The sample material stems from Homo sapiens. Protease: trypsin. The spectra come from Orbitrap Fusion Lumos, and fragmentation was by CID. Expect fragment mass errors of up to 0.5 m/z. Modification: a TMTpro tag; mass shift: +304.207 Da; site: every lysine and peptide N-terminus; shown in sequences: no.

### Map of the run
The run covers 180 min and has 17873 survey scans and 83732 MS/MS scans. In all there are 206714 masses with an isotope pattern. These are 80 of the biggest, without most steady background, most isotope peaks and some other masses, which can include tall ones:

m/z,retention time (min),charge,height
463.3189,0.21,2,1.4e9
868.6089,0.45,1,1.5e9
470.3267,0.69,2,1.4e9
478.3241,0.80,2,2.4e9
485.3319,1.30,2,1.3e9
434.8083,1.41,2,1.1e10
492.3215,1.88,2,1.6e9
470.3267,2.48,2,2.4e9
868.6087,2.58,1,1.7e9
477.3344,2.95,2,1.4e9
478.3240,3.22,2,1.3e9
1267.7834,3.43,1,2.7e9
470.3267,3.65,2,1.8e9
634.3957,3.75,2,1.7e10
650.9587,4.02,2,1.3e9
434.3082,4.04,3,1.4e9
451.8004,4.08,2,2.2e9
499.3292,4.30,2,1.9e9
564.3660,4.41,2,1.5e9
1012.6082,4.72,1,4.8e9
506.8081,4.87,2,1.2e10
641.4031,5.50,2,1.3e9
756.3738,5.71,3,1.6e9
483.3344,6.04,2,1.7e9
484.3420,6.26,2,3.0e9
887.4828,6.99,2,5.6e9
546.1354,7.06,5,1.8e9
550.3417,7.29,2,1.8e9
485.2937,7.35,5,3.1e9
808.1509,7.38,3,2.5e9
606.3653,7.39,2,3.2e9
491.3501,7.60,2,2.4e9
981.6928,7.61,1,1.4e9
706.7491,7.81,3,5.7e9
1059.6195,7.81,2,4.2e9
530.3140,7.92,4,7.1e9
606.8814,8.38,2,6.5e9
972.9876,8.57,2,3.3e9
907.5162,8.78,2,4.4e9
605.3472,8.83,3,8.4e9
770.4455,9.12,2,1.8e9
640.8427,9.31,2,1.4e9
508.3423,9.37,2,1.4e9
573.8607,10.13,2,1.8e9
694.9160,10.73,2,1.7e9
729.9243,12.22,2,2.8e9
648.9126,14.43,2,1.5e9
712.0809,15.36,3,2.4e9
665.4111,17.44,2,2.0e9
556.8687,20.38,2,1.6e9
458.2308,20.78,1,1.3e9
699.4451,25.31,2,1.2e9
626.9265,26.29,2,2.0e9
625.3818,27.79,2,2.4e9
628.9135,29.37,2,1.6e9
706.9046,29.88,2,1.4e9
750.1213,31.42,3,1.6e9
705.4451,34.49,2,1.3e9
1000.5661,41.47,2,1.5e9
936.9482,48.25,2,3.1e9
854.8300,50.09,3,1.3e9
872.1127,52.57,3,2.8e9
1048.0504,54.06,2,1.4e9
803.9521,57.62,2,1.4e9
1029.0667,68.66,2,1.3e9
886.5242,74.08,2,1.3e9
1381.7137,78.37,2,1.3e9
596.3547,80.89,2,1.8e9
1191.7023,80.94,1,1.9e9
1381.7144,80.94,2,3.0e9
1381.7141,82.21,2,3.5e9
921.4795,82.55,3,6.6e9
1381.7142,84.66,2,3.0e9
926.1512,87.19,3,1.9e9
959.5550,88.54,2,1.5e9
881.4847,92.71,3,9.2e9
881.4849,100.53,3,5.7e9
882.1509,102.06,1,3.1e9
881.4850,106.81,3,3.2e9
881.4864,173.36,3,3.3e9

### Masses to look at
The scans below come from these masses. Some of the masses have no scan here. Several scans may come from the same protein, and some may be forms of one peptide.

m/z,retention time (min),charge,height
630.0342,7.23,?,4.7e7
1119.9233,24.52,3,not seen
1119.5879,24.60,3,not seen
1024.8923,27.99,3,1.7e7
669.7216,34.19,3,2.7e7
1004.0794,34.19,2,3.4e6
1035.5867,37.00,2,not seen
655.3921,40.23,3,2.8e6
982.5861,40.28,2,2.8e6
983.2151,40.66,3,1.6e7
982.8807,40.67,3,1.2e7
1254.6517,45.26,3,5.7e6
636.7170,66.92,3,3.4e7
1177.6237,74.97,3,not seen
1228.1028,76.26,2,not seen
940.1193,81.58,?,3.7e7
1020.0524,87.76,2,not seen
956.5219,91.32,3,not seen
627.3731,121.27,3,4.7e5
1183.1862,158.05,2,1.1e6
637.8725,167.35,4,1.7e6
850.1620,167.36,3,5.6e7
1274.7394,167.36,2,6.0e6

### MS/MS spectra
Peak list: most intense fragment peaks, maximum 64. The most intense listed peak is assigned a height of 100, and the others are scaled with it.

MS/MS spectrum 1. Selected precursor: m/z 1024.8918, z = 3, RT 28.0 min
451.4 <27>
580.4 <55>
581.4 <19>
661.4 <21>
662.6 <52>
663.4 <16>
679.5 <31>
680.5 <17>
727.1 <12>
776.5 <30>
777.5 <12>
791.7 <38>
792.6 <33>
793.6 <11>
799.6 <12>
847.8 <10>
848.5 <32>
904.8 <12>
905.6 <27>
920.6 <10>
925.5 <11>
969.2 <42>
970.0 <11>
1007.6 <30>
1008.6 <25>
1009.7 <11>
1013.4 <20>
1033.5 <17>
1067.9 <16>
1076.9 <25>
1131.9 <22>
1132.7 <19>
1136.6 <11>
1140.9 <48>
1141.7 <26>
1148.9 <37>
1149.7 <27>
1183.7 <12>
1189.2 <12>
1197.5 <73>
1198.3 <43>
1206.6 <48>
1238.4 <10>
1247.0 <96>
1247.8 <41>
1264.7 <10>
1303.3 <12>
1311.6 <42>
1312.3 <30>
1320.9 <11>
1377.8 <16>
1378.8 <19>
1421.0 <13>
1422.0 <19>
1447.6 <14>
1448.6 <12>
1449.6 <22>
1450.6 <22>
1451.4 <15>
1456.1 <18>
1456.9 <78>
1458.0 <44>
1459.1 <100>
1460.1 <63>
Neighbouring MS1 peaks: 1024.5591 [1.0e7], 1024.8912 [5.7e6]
Candidate: QLDDKDEEINQQ(deam)SQLVEK
Certainty: moderate, 65%
Other possibilities: QLDDKDEEINQ(deam)QSQLVEK [very weak, 15%]; QLDDKDEEIN(deam)QQSQLVEK [very weak, 15%]
What each peak is (best match): 451.4 -> y1 +K; 580.4 -> y2 +E; 679.5 -> y3 +V; 792.6 -> y4 +L; 920.6 -> y5 +Q; 1007.6 -> y6 +S; 1136.6 -> y7 +Q(deam); 1378.8 -> y9 +NQ; 1206.6 -> y15++; 1320.9 -> y17++ +LD; 661.4 -> b3 +QLD; 776.5 -> b4 +D; 662.6 -> b6++ +KD; 727.1 -> b7++ +E; 791.7 -> b8++ +E; 969.2 -> b11++ +INQ; 1033.5 -> b12++ +Q(deam); 1247.0 -> b16++; 1311.6 -> b17++ +E; 1238.4 -> b16-H2O++; 581.4 -> y2 13C; 680.5 -> y3 13C; 777.5 -> b4 13C; 793.6 -> y4 13C; 1008.6 -> y6 13C

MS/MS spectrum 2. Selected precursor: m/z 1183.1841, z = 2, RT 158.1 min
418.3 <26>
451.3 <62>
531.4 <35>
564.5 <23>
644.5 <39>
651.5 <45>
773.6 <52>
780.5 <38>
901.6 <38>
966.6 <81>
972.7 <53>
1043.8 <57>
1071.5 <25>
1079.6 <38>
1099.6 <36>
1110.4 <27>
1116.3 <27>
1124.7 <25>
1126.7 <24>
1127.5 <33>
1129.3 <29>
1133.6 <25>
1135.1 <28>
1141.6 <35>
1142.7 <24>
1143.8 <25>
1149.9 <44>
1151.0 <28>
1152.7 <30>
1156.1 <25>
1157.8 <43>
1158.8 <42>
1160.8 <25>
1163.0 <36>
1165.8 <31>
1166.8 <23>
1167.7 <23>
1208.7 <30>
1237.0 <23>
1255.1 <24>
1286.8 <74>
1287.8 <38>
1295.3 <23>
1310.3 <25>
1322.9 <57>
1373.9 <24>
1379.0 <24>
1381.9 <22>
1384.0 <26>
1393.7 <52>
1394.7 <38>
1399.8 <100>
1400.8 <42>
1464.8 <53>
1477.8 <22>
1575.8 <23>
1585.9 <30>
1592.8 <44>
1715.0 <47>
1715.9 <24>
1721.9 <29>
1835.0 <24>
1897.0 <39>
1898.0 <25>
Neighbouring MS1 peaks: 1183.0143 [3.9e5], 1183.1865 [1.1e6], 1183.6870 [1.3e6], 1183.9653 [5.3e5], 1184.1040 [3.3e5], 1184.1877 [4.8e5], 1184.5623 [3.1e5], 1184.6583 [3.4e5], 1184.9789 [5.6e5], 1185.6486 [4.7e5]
Candidate: LLLEQAANEIWESIK
Certainty: very strong, 99%
What each peak is: 451.3 -> y1 +K; 564.5 -> y2 +I; 651.5 -> y3 +S; 780.5 -> y4 +E; 966.6 -> y5 +W; 1079.6 -> y6 +I; 1208.7 -> y7 +E; 1322.9 -> y8 +N; 1393.7 -> y9 +A; 1464.8 -> y10 +A; 1592.8 -> y11 +Q; 1721.9 -> y12 +E; 1835.0 -> y13 +L; 418.3 -> b1 +L; 531.4 -> b2 +L; 644.5 -> b3 +L; 773.6 -> b4 +E; 901.6 -> b5 +Q; 972.7 -> b6 +A; 1043.8 -> b7 +A; 1157.8 -> b8 +N; 1286.8 -> b9 +E; 1399.8 -> b10 +I; 1585.9 -> b11 +W; 1715.0 -> b12 +E; 1575.8 -> y11-NH3; 1381.9 -> b10-H2O; 1287.8 -> b9 13C; 1394.7 -> y9 13C; 1400.8 -> b10 13C; 1715.9 -> b12 13C

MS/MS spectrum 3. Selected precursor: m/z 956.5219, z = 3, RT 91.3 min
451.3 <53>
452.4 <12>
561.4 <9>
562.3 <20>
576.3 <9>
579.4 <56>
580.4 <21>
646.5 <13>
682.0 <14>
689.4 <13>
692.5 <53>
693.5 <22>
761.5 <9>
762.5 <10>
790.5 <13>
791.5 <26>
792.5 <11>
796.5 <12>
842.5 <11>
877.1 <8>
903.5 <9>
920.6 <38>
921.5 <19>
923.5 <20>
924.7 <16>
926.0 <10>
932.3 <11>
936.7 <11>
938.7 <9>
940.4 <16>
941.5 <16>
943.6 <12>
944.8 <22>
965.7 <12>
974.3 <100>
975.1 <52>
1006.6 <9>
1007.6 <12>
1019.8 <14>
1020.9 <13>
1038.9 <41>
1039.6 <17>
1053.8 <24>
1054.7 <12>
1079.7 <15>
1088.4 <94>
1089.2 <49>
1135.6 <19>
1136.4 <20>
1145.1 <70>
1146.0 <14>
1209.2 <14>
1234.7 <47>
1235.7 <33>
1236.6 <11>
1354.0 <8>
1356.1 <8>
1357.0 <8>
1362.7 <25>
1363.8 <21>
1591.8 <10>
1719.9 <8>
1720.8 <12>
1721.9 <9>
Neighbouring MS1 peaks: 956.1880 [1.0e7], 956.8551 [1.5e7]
Candidate: EAALTSEEVGADLEQ(deam)VEVLQK
Certainty: weak, 45%
What each peak is: 451.3 -> y1 +K; 579.4 -> y2 +Q; 692.5 -> y3 +L; 791.5 -> y4 +V; 920.6 -> y5 +E; 1019.8 -> y6 +V; 576.3 -> b3 +EAA; 689.4 -> b4 +L; 790.5 -> b5 +T; 1006.6 -> b7 +SE; 1135.6 -> b8 +E; 1234.7 -> b9 +V; 646.5 -> b10++ +G; 1362.7 -> b11 +A; 682.0 -> b11++; 1719.9 -> b14 +DLE; 974.3 -> b16++ +Q(deam)V; 1038.9 -> b17++ +E; 1088.4 -> b18++ +V; 1145.1 -> b19++ +L; 561.4 -> y2-H2O; 562.3 -> y2-NH3; 965.7 -> b16-H2O++; 1079.7 -> b18-H2O++; 762.5 -> a5; 452.4 -> y1 13C; 580.4 -> y2 13C; 693.5 -> y3 13C; 792.5 -> y4 13C; 921.5 -> y5 13C; 1235.7 -> b9 13C; 1363.8 -> b11 13C

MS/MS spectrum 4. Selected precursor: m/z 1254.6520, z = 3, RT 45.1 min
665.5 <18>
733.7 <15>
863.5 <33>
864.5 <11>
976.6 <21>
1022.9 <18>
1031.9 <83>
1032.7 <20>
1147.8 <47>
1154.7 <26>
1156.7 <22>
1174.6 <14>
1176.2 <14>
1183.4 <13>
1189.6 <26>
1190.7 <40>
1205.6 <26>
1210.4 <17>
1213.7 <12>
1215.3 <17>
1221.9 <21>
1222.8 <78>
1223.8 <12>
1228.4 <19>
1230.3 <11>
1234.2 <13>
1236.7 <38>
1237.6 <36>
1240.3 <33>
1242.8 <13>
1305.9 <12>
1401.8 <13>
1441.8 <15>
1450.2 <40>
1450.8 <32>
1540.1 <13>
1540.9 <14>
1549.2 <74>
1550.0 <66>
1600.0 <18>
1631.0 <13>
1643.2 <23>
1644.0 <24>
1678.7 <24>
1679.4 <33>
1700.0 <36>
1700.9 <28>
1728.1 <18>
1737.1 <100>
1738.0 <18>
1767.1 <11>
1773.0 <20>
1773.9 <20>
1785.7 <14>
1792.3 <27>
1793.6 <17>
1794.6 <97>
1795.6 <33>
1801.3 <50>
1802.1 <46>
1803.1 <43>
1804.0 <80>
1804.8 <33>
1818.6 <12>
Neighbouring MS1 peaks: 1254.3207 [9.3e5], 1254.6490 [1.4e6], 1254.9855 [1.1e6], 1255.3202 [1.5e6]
Candidate: TASTPTPPQTGGGLEPQAN(deam)GETPQVAVIVRPDDR
Certainty: very weak, 30%
Other possibilities: TASTPTPPQTGGGLEPQANGETPQ(deam)VAVIVRPDDR [very weak, 20%]; TASTPTPPQTGGGLEPQ(deam)ANGETPQVAVIVRPDDR [very weak, 10%]
What each peak is (best match): 733.7 -> y13++; 1767.1 -> y16 +N(deam)GE; 1031.9 -> y19++ +PQA; 1210.4 -> y23++; 1401.8 -> y27++; 1450.2 -> y28++ +P; 1549.2 -> y30++ +PT; 1600.0 -> y31++ +T; 1643.2 -> y32++ +S; 1678.7 -> y33++ +A; 665.5 -> b4; 863.5 -> b6 +PT; 1700.0 -> b15; 1631.0 -> b30++; 1737.1 -> b32++ +PD; 1794.6 -> b33++ +D; 1190.7 -> b22-H2O++; 1728.1 -> b32-H2O++; 1785.7 -> b33-H2O++; 864.5 -> b6 13C; 1700.9 -> b15 13C

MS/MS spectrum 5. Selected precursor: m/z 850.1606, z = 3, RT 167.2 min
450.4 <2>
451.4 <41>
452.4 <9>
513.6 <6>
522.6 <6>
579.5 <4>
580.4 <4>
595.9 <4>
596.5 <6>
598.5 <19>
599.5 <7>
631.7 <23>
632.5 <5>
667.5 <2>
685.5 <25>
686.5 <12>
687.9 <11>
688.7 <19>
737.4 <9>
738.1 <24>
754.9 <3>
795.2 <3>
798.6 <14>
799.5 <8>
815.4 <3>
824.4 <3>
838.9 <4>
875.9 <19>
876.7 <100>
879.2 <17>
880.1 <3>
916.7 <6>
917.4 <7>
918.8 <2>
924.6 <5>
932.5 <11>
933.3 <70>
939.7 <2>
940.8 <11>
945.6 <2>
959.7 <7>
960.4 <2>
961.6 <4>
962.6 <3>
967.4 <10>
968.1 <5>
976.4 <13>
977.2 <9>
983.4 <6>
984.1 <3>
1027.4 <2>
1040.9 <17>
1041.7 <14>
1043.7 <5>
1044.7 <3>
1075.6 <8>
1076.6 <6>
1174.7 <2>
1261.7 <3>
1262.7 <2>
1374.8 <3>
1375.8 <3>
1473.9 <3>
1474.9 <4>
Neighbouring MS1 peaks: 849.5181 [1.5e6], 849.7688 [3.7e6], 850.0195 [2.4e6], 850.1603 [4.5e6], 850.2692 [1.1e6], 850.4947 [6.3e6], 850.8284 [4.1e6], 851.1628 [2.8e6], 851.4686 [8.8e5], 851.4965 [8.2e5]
Candidate: VLDPNTVFALVNYISFK
Certainty: very strong, 99%
What each peak is: 451.4 -> y1 +K; 598.5 -> y2 +F; 685.5 -> y3 +S; 798.6 -> y4 +I; 961.6 -> y5 +Y; 1075.6 -> y6 +N; 1174.7 -> y7 +V; 1043.7 -> b7; 595.9 -> b8++ +F; 1261.7 -> b9 +A; 631.7 -> b9++; 1374.8 -> b10 +L; 687.9 -> b10++; 1473.9 -> b11 +V; 737.4 -> b11++; 875.9 -> b13++ +NY; 932.5 -> b14++ +I; 976.4 -> b15++ +S; 580.4 -> y2-H2O; 667.5 -> y3-H2O; 967.4 -> b15-H2O++; 1040.9 -> b16-H2O++; 452.4 -> y1 13C; 599.5 -> y2 13C; 686.5 -> y3 13C; 799.5 -> y4 13C; 1044.7 -> b7 13C; 1076.6 -> y6 13C; 1262.7 -> b9 13C

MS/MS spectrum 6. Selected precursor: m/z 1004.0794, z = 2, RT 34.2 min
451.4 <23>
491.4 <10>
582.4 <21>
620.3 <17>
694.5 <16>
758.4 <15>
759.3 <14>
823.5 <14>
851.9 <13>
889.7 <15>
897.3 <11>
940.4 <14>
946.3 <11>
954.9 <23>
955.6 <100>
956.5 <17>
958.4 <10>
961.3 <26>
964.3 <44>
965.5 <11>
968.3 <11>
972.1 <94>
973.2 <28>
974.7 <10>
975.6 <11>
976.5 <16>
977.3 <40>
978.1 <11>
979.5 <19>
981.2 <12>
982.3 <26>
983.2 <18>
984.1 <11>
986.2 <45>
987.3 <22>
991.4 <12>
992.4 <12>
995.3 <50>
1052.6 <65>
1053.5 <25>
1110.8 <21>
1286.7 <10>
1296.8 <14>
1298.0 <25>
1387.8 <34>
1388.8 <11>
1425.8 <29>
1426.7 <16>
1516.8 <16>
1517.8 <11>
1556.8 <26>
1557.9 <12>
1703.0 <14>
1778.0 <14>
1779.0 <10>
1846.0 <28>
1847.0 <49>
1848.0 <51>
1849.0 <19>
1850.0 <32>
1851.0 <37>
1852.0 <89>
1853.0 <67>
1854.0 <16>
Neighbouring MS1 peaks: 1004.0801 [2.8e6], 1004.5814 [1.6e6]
Candidate: WEKPFEMK
Certainty: very strong, 98%
What each peak is: 451.4 -> y1 +K; 582.4 -> y2 +M; 955.6 -> y5 +PFE; 1387.8 -> y6 +K; 1516.8 -> y7 +E; 491.4 -> b1 +W; 620.3 -> b2 +E; 1052.6 -> b3 +K; 1296.8 -> b5 +PF; 1425.8 -> b6 +E; 1556.8 -> b7 +M; 995.3 -> p-H2O++; 956.5 -> y5 13C; 1053.5 -> b3 13C; 1388.8 -> y6 13C; 1426.7 -> b6 13C; 1517.8 -> y7 13C; 1557.9 -> b7 13C

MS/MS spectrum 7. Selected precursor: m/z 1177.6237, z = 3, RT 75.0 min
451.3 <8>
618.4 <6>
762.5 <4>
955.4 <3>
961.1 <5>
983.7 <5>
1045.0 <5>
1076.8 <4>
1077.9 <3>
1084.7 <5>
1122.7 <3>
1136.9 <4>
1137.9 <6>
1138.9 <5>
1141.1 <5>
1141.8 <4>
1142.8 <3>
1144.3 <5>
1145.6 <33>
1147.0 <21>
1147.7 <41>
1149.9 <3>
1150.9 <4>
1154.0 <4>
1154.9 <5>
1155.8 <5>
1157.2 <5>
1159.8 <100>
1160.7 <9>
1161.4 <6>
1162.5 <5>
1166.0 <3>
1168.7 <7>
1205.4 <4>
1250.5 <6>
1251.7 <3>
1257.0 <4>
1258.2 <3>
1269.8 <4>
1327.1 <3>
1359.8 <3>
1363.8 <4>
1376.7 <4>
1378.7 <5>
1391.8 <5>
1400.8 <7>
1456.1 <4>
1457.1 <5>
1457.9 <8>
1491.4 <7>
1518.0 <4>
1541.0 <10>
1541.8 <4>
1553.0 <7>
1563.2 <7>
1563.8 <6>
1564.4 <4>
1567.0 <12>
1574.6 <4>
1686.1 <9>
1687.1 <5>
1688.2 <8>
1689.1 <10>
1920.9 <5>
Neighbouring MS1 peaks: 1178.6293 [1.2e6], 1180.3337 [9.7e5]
Candidate: TPDLPEEEYVKEEIQENEEAVK
Certainty: very strong, 99%
What each peak is: 451.3 -> y1 +K; 1122.7 -> y7; 1363.8 -> y9 +IQ; 1400.8 -> y18++; 618.4 -> b3 +TPD; 1378.7 -> b9; 1084.7 -> b13++; 1141.1 -> b14++ +I; 1205.4 -> b15++ +Q; 1269.8 -> b16++ +E; 1491.4 -> b20++; 1541.0 -> b21++ +V

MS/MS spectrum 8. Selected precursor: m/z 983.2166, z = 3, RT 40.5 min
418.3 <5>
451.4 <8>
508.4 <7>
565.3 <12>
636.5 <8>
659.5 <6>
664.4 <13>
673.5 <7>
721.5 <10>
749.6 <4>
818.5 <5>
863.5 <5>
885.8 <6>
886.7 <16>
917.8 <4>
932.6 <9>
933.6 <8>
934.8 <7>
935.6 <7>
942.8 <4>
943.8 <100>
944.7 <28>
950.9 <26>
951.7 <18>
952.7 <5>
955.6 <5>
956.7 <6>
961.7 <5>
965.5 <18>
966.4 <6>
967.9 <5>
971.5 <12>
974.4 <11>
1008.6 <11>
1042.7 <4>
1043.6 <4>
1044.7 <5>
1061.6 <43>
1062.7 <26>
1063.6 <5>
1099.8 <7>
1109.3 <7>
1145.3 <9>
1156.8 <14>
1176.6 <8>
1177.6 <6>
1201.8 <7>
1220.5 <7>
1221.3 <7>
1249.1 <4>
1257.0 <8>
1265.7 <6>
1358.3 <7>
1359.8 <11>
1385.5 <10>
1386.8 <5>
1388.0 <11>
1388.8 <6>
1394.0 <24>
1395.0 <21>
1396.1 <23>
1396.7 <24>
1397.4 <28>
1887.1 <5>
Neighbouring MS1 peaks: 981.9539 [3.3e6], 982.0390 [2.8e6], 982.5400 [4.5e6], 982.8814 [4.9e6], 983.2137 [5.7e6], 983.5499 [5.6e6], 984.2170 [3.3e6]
Candidate: LQIASDENYKDPTN(deam)LQGK
Certainty: weak, 40%
Other possibilities: LQIASDEN(deam)YKDPTNLQGK [very weak, 35%]
What each peak is (best match): 451.4 -> y1 +K; 508.4 -> y2 +G; 636.5 -> y3 +Q; 749.6 -> y4 +L; 965.5 -> y6 +TN(deam); 1887.1 -> y11; 1008.6 -> y12++ +E; 1145.3 -> y15++ +ASD; 1201.8 -> y16++ +I; 1265.7 -> y17++ +Q; 418.3 -> b1 +L; 659.5 -> b3 +QI; 932.6 -> b6 +ASD; 1061.6 -> b7 +E; 943.8 -> b11++; 1042.7 -> b13++ +PT; 1156.8 -> b15++ +N(deam)L; 1220.5 -> b16++ +Q; 1249.1 -> b17++ +G; 1043.6 -> b7-H2O; 966.4 -> y6 13C

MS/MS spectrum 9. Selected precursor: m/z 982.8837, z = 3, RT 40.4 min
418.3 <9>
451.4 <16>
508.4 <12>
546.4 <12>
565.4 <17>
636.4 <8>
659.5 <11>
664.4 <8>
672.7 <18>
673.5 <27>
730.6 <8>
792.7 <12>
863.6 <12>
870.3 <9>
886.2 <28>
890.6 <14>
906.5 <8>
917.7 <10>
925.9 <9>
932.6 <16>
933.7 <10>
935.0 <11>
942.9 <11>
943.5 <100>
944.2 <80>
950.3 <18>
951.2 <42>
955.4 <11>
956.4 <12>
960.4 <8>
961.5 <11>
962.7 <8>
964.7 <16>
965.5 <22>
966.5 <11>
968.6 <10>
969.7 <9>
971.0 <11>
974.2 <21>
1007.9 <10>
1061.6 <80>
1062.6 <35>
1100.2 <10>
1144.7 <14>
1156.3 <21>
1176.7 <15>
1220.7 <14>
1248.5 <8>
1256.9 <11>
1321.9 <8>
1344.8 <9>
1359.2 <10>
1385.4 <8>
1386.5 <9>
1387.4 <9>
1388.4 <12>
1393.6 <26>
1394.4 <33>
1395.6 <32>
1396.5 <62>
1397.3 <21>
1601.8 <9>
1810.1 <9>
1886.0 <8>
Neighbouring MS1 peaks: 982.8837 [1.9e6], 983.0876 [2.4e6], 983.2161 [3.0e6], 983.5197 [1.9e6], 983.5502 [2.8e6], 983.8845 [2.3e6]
Candidate: LQIASDENYKDPTNLQGK
Certainty: very strong, 99%
What each peak is: 451.4 -> y1 +K; 508.4 -> y2 +G; 636.4 -> y3 +Q; 863.6 -> y5 +NL; 964.7 -> y6 +T; 1176.7 -> y8 +DP; 672.7 -> y12+++; 1144.7 -> y15++ +ASD; 418.3 -> b1 +L; 546.4 -> b2 +Q; 659.5 -> b3 +I; 730.6 -> b4 +A; 932.6 -> b6 +SD; 886.2 -> b10++; 1156.3 -> b15++; 1321.9 -> b9-NH3; 943.5 -> y11++ or b11++; 1061.6 -> y7 or b7; 1886.0 -> b11 or y11; 933.7 -> b6 13C

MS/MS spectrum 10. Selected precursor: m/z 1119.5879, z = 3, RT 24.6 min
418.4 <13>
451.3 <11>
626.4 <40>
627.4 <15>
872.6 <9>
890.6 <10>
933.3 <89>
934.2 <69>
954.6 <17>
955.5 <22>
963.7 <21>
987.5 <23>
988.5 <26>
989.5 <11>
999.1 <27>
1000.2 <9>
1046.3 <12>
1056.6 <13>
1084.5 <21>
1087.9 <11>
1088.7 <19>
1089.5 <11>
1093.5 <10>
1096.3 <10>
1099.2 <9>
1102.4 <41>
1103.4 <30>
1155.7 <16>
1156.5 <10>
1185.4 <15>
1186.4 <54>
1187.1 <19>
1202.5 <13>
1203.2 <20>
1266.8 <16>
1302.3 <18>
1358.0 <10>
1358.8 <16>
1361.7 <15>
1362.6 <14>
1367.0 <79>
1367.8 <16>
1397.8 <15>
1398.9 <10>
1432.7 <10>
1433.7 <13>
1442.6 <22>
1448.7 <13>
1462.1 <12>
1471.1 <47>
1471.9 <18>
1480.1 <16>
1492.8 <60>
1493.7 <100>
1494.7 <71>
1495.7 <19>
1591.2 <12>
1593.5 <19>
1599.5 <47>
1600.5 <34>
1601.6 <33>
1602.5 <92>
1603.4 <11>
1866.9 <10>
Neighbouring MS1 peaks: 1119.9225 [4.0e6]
Candidate: LGPASAADTGSEAKPGALAEGAAEPEPQR
Certainty: strong, 90%
What each peak is: 626.4 -> y5; 954.6 -> y9; 1492.8 -> y15; 418.4 -> b1 +L; 872.6 -> b7; 987.5 -> b8 +D; 1088.7 -> b9 +T; 1361.7 -> b12 +GSE; 1432.7 -> b13 +A; 933.3 -> b14++ +K; 1102.4 -> b18++; 1202.5 -> b20++ +AE; 1358.0 -> y25++ or b24-NH3++; 627.4 -> y5 13C; 1089.5 -> b9 13C; 1362.6 -> b12 13C

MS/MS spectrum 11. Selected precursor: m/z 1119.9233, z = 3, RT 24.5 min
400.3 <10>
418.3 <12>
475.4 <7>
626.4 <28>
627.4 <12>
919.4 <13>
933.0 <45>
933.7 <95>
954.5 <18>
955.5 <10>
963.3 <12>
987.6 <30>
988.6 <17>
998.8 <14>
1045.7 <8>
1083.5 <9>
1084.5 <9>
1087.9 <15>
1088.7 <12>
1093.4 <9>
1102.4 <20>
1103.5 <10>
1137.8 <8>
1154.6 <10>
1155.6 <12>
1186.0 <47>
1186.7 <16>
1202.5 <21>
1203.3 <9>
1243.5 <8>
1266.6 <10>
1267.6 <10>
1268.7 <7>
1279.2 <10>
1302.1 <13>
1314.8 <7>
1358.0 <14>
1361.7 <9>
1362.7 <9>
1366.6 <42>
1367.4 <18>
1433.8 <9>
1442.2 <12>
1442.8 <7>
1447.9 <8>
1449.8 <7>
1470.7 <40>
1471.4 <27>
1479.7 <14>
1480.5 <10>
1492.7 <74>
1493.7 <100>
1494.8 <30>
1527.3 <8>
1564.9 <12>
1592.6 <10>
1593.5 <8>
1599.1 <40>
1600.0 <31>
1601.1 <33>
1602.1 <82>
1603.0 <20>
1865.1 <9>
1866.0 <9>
Candidate: not identified

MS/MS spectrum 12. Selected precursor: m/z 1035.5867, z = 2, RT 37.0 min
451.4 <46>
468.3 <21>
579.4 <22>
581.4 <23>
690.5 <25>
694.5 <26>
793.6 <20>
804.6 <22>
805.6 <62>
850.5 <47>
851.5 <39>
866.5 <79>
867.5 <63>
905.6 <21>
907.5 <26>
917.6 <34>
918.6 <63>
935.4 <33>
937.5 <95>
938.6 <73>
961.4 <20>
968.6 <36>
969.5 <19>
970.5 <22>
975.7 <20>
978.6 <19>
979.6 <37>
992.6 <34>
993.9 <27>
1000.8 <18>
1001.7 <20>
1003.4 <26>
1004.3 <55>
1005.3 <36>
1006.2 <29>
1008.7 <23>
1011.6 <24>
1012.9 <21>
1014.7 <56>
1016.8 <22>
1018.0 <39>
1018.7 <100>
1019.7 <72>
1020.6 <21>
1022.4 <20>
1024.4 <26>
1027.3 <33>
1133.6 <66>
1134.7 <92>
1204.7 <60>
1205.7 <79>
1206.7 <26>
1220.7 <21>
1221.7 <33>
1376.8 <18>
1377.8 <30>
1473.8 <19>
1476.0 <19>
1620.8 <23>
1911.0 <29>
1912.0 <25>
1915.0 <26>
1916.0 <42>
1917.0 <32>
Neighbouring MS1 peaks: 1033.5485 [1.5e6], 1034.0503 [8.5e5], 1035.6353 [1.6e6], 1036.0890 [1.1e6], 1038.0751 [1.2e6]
Candidate: YLLGDAPVSPSSQK
Certainty: very strong, 99%
What each peak is: 451.4 -> y1 +K; 579.4 -> y2 +Q; 850.5 -> y5 +PSS; 1133.6 -> y8 +PVS; 1204.7 -> y9 +A; 1376.8 -> y11 +GD; 468.3 -> b1 +Y; 581.4 -> b2 +L; 694.5 -> b3 +L; 866.5 -> b5 +GD; 1220.7 -> b9; 1473.8 -> b12-H2O; 937.5 -> y6 or b6

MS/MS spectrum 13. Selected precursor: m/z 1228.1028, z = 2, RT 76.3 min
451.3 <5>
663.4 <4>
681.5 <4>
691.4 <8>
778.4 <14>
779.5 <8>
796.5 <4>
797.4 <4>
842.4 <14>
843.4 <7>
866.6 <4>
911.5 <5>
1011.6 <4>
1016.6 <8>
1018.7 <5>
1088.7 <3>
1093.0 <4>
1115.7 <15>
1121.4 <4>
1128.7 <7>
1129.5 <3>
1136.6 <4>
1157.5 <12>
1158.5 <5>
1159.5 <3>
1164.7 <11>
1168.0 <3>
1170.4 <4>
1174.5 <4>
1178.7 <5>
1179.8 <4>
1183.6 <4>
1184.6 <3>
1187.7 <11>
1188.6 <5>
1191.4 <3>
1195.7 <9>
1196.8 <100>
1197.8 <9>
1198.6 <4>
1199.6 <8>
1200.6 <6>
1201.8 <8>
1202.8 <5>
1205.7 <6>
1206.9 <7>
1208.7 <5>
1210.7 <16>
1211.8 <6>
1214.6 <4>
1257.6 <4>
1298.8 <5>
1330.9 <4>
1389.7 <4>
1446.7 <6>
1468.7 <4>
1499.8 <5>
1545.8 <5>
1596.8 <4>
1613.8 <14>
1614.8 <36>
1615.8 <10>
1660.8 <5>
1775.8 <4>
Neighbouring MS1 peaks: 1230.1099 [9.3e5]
Candidate: FM(ox)QDPMEVFVDDETK
Certainty: very strong, 99%
What each peak is: 451.3 -> y1 +K; 681.5 -> y3 +ET; 796.5 -> y4 +D; 1157.5 -> y7 +FVD; 1613.8 -> y11; 842.4 -> b4; 1199.6 -> b7 +PME; 1298.8 -> b8 +V; 663.4 -> y3-H2O; 778.4 -> y4-H2O; 1499.8 -> y10-NH3; 1596.8 -> y11-NH3; 843.4 -> b4 13C; 1158.5 -> y7 13C; 1200.6 -> b7 13C

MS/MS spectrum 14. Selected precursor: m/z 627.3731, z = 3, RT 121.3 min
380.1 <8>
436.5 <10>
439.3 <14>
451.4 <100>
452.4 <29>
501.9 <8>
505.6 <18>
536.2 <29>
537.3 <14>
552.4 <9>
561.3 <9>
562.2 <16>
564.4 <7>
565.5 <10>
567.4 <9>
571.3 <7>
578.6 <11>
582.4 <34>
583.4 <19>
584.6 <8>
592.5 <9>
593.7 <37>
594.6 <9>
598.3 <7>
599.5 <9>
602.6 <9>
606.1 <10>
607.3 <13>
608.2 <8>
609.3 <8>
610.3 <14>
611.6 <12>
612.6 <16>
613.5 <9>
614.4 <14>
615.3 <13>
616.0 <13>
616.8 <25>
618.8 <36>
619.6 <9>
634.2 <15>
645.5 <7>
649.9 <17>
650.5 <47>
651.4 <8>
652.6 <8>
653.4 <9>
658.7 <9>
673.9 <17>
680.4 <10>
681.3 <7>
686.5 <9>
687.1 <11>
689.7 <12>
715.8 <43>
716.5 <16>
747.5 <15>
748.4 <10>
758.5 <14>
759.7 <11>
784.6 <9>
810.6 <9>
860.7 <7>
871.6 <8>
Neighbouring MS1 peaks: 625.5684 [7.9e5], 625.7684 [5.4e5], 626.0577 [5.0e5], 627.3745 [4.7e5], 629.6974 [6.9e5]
Candidate: EAELPLLDLMK
Certainty: very strong, 98%
What each peak is: 451.4 -> y1 +K; 582.4 -> y2 +M; 810.6 -> y4 +DL; 567.4 -> y7++ +PLL; 747.5 -> b4; 593.7 -> b8++; 649.9 -> b9++ +L; 715.8 -> b10++ +M; 564.4 -> y2-H2O; 452.4 -> y1 13C

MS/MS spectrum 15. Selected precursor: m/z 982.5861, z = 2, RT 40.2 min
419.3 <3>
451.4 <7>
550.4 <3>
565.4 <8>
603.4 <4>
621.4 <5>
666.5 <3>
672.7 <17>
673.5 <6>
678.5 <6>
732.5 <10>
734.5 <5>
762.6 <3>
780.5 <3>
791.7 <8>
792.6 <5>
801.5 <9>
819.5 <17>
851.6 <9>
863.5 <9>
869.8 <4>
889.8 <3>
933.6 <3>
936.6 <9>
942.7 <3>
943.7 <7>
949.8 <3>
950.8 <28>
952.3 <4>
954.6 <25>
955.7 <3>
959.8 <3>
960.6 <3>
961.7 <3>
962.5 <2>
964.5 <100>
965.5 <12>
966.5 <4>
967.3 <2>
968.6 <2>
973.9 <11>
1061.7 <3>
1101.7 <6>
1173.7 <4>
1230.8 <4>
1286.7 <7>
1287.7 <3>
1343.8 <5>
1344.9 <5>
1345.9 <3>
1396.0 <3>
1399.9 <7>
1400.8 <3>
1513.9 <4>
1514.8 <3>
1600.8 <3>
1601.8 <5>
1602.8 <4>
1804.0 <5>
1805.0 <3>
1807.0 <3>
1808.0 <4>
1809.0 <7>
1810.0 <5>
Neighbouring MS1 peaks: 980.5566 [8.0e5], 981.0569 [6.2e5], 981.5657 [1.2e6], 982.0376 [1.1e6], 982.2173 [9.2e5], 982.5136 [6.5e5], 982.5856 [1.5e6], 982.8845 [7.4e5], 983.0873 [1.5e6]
Candidate: SGTALENPVLLNK
Certainty: very strong, 99%
What each peak is: 451.4 -> y1 +K; 565.4 -> y2 +N; 678.5 -> y3 +L; 791.7 -> y4 +L; 1101.7 -> y7 +NPV; 1230.8 -> y8 +E; 1343.8 -> y9 +L; 672.7 -> y9++; 550.4 -> b3 +SGT; 621.4 -> b4 +A; 734.5 -> b5 +L; 863.5 -> b6 +E; 1173.7 -> b9 +NPV; 1286.7 -> b10 +L; 1399.9 -> b11 +L; 1513.9 -> b12 +N; 603.4 -> b4-H2O; 960.6 -> b7-NH3; 973.9 -> p-H2O++; 1287.7 -> b10 13C; 1344.9 -> y9 13C; 1400.8 -> b11 13C; 1514.8 -> b12 13C

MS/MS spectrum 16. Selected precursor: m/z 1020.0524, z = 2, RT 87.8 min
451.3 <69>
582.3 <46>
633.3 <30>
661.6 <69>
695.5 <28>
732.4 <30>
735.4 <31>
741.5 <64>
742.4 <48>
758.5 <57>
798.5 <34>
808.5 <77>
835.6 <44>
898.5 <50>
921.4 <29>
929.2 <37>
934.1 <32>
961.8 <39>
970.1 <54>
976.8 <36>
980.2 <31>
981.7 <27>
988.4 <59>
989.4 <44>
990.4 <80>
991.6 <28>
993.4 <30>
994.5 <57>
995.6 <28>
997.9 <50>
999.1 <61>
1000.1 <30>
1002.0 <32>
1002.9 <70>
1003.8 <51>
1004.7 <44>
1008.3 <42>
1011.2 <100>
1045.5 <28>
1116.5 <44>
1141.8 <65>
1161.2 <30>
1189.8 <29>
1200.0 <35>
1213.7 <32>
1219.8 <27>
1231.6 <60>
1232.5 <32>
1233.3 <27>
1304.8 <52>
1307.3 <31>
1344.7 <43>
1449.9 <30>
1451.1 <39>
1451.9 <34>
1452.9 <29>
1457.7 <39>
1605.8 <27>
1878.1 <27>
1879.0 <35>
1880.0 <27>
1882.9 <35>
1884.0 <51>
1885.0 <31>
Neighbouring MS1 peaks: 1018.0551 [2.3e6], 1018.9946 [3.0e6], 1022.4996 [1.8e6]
Candidate: ETEAYFADLIMK
Certainty: very strong, 99%
What each peak is: 451.3 -> y1 +K; 582.3 -> y2 +M; 695.5 -> y3 +I; 808.5 -> y4 +L; 994.5 -> y6 +AD; 1141.8 -> y7 +F; 1304.8 -> y8 +Y; 1605.8 -> y11 +TEA; 735.4 -> b4; 898.5 -> b5 +Y; 1045.5 -> b6 +F; 1116.5 -> b7 +A; 1231.6 -> b8 +D; 1344.7 -> b9 +L; 1457.7 -> b10 +I; 1011.2 -> p-H2O++; 995.6 -> y6 13C; 1232.5 -> b8 13C

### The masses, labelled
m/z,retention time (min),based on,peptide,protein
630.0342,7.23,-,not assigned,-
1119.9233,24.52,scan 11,not assigned,-
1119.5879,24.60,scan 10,LGPASAADTGSEAKPGALAEGAAEPEPQR,TERF2IP
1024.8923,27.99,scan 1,QLDDKDEEINQQ(deam)SQLVEK (site uncertain),KIF5B
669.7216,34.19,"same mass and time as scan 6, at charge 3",WEKPFEMK,"SERPINA1 of Bos taurus, a contaminant"
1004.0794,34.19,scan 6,WEKPFEMK,"SERPINA1 of Bos taurus, a contaminant"
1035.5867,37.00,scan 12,YLLGDAPVSPSSQK,TERF2IP
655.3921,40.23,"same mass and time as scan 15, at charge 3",SGTALENPVLLNK,ATG7
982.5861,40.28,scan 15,SGTALENPVLLNK,ATG7
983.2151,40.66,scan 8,LQIASDENYKDPTN(deam)LQGK (only a guess),"SPTAN1, if the peptide is right"
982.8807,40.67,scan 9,LQIASDENYKDPTNLQGK,SPTAN1
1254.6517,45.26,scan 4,TASTPTPPQTGGGLEPQAN(deam)GETPQVAVIVRPDDR (only a guess),"EIF4G1, if the peptide is right"
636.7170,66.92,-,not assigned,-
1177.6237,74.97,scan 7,TPDLPEEEYVKEEIQENEEAVK,TERF2IP
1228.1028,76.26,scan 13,FM(ox)QDPMEVFVDDETK,DDX39A
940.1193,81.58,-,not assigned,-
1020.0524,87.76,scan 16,ETEAYFADLIMK,SRBD1
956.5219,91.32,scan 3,EAALTSEEVGADLEQ(deam)VEVLQK (only a guess),"SPTAN1, if the peptide is right"
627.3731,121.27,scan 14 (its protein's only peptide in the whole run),EAELPLLDLMK,EP400 (rests on one peptide)
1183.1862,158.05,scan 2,LLLEQAANEIWESIK,ATG7
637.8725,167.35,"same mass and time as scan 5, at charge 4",VLDPNTVFALVNYISFK,"SERPINA1 of Bos taurus, a contaminant"
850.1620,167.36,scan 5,VLDPNTVFALVNYISFK,"SERPINA1 of Bos taurus, a contaminant"
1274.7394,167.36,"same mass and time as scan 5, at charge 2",VLDPNTVFALVNYISFK,"SERPINA1 of Bos taurus, a contaminant"

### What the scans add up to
- Scans 2 and 15: 2 peptides of Ubiquitin-like modifier-activating enzyme ATG7 (ATG7, O95352). These scans cover residues 103-130 of its 703 residues.
- Scans 5 and 6: 2 peptides of Alpha-1-antiproteinase (SERPINA1, P34955, Bos taurus), a common contaminant. These scans cover residues 197-213 and 216-223 of its 416 residues.
- Scans 7, 10 and 12: 3 peptides of Telomeric repeat-binding factor 2-interacting protein 1 (TERF2IP, Q9NYB0). These scans cover residues 101-129, 195-208 and 230-251 of its 399 residues.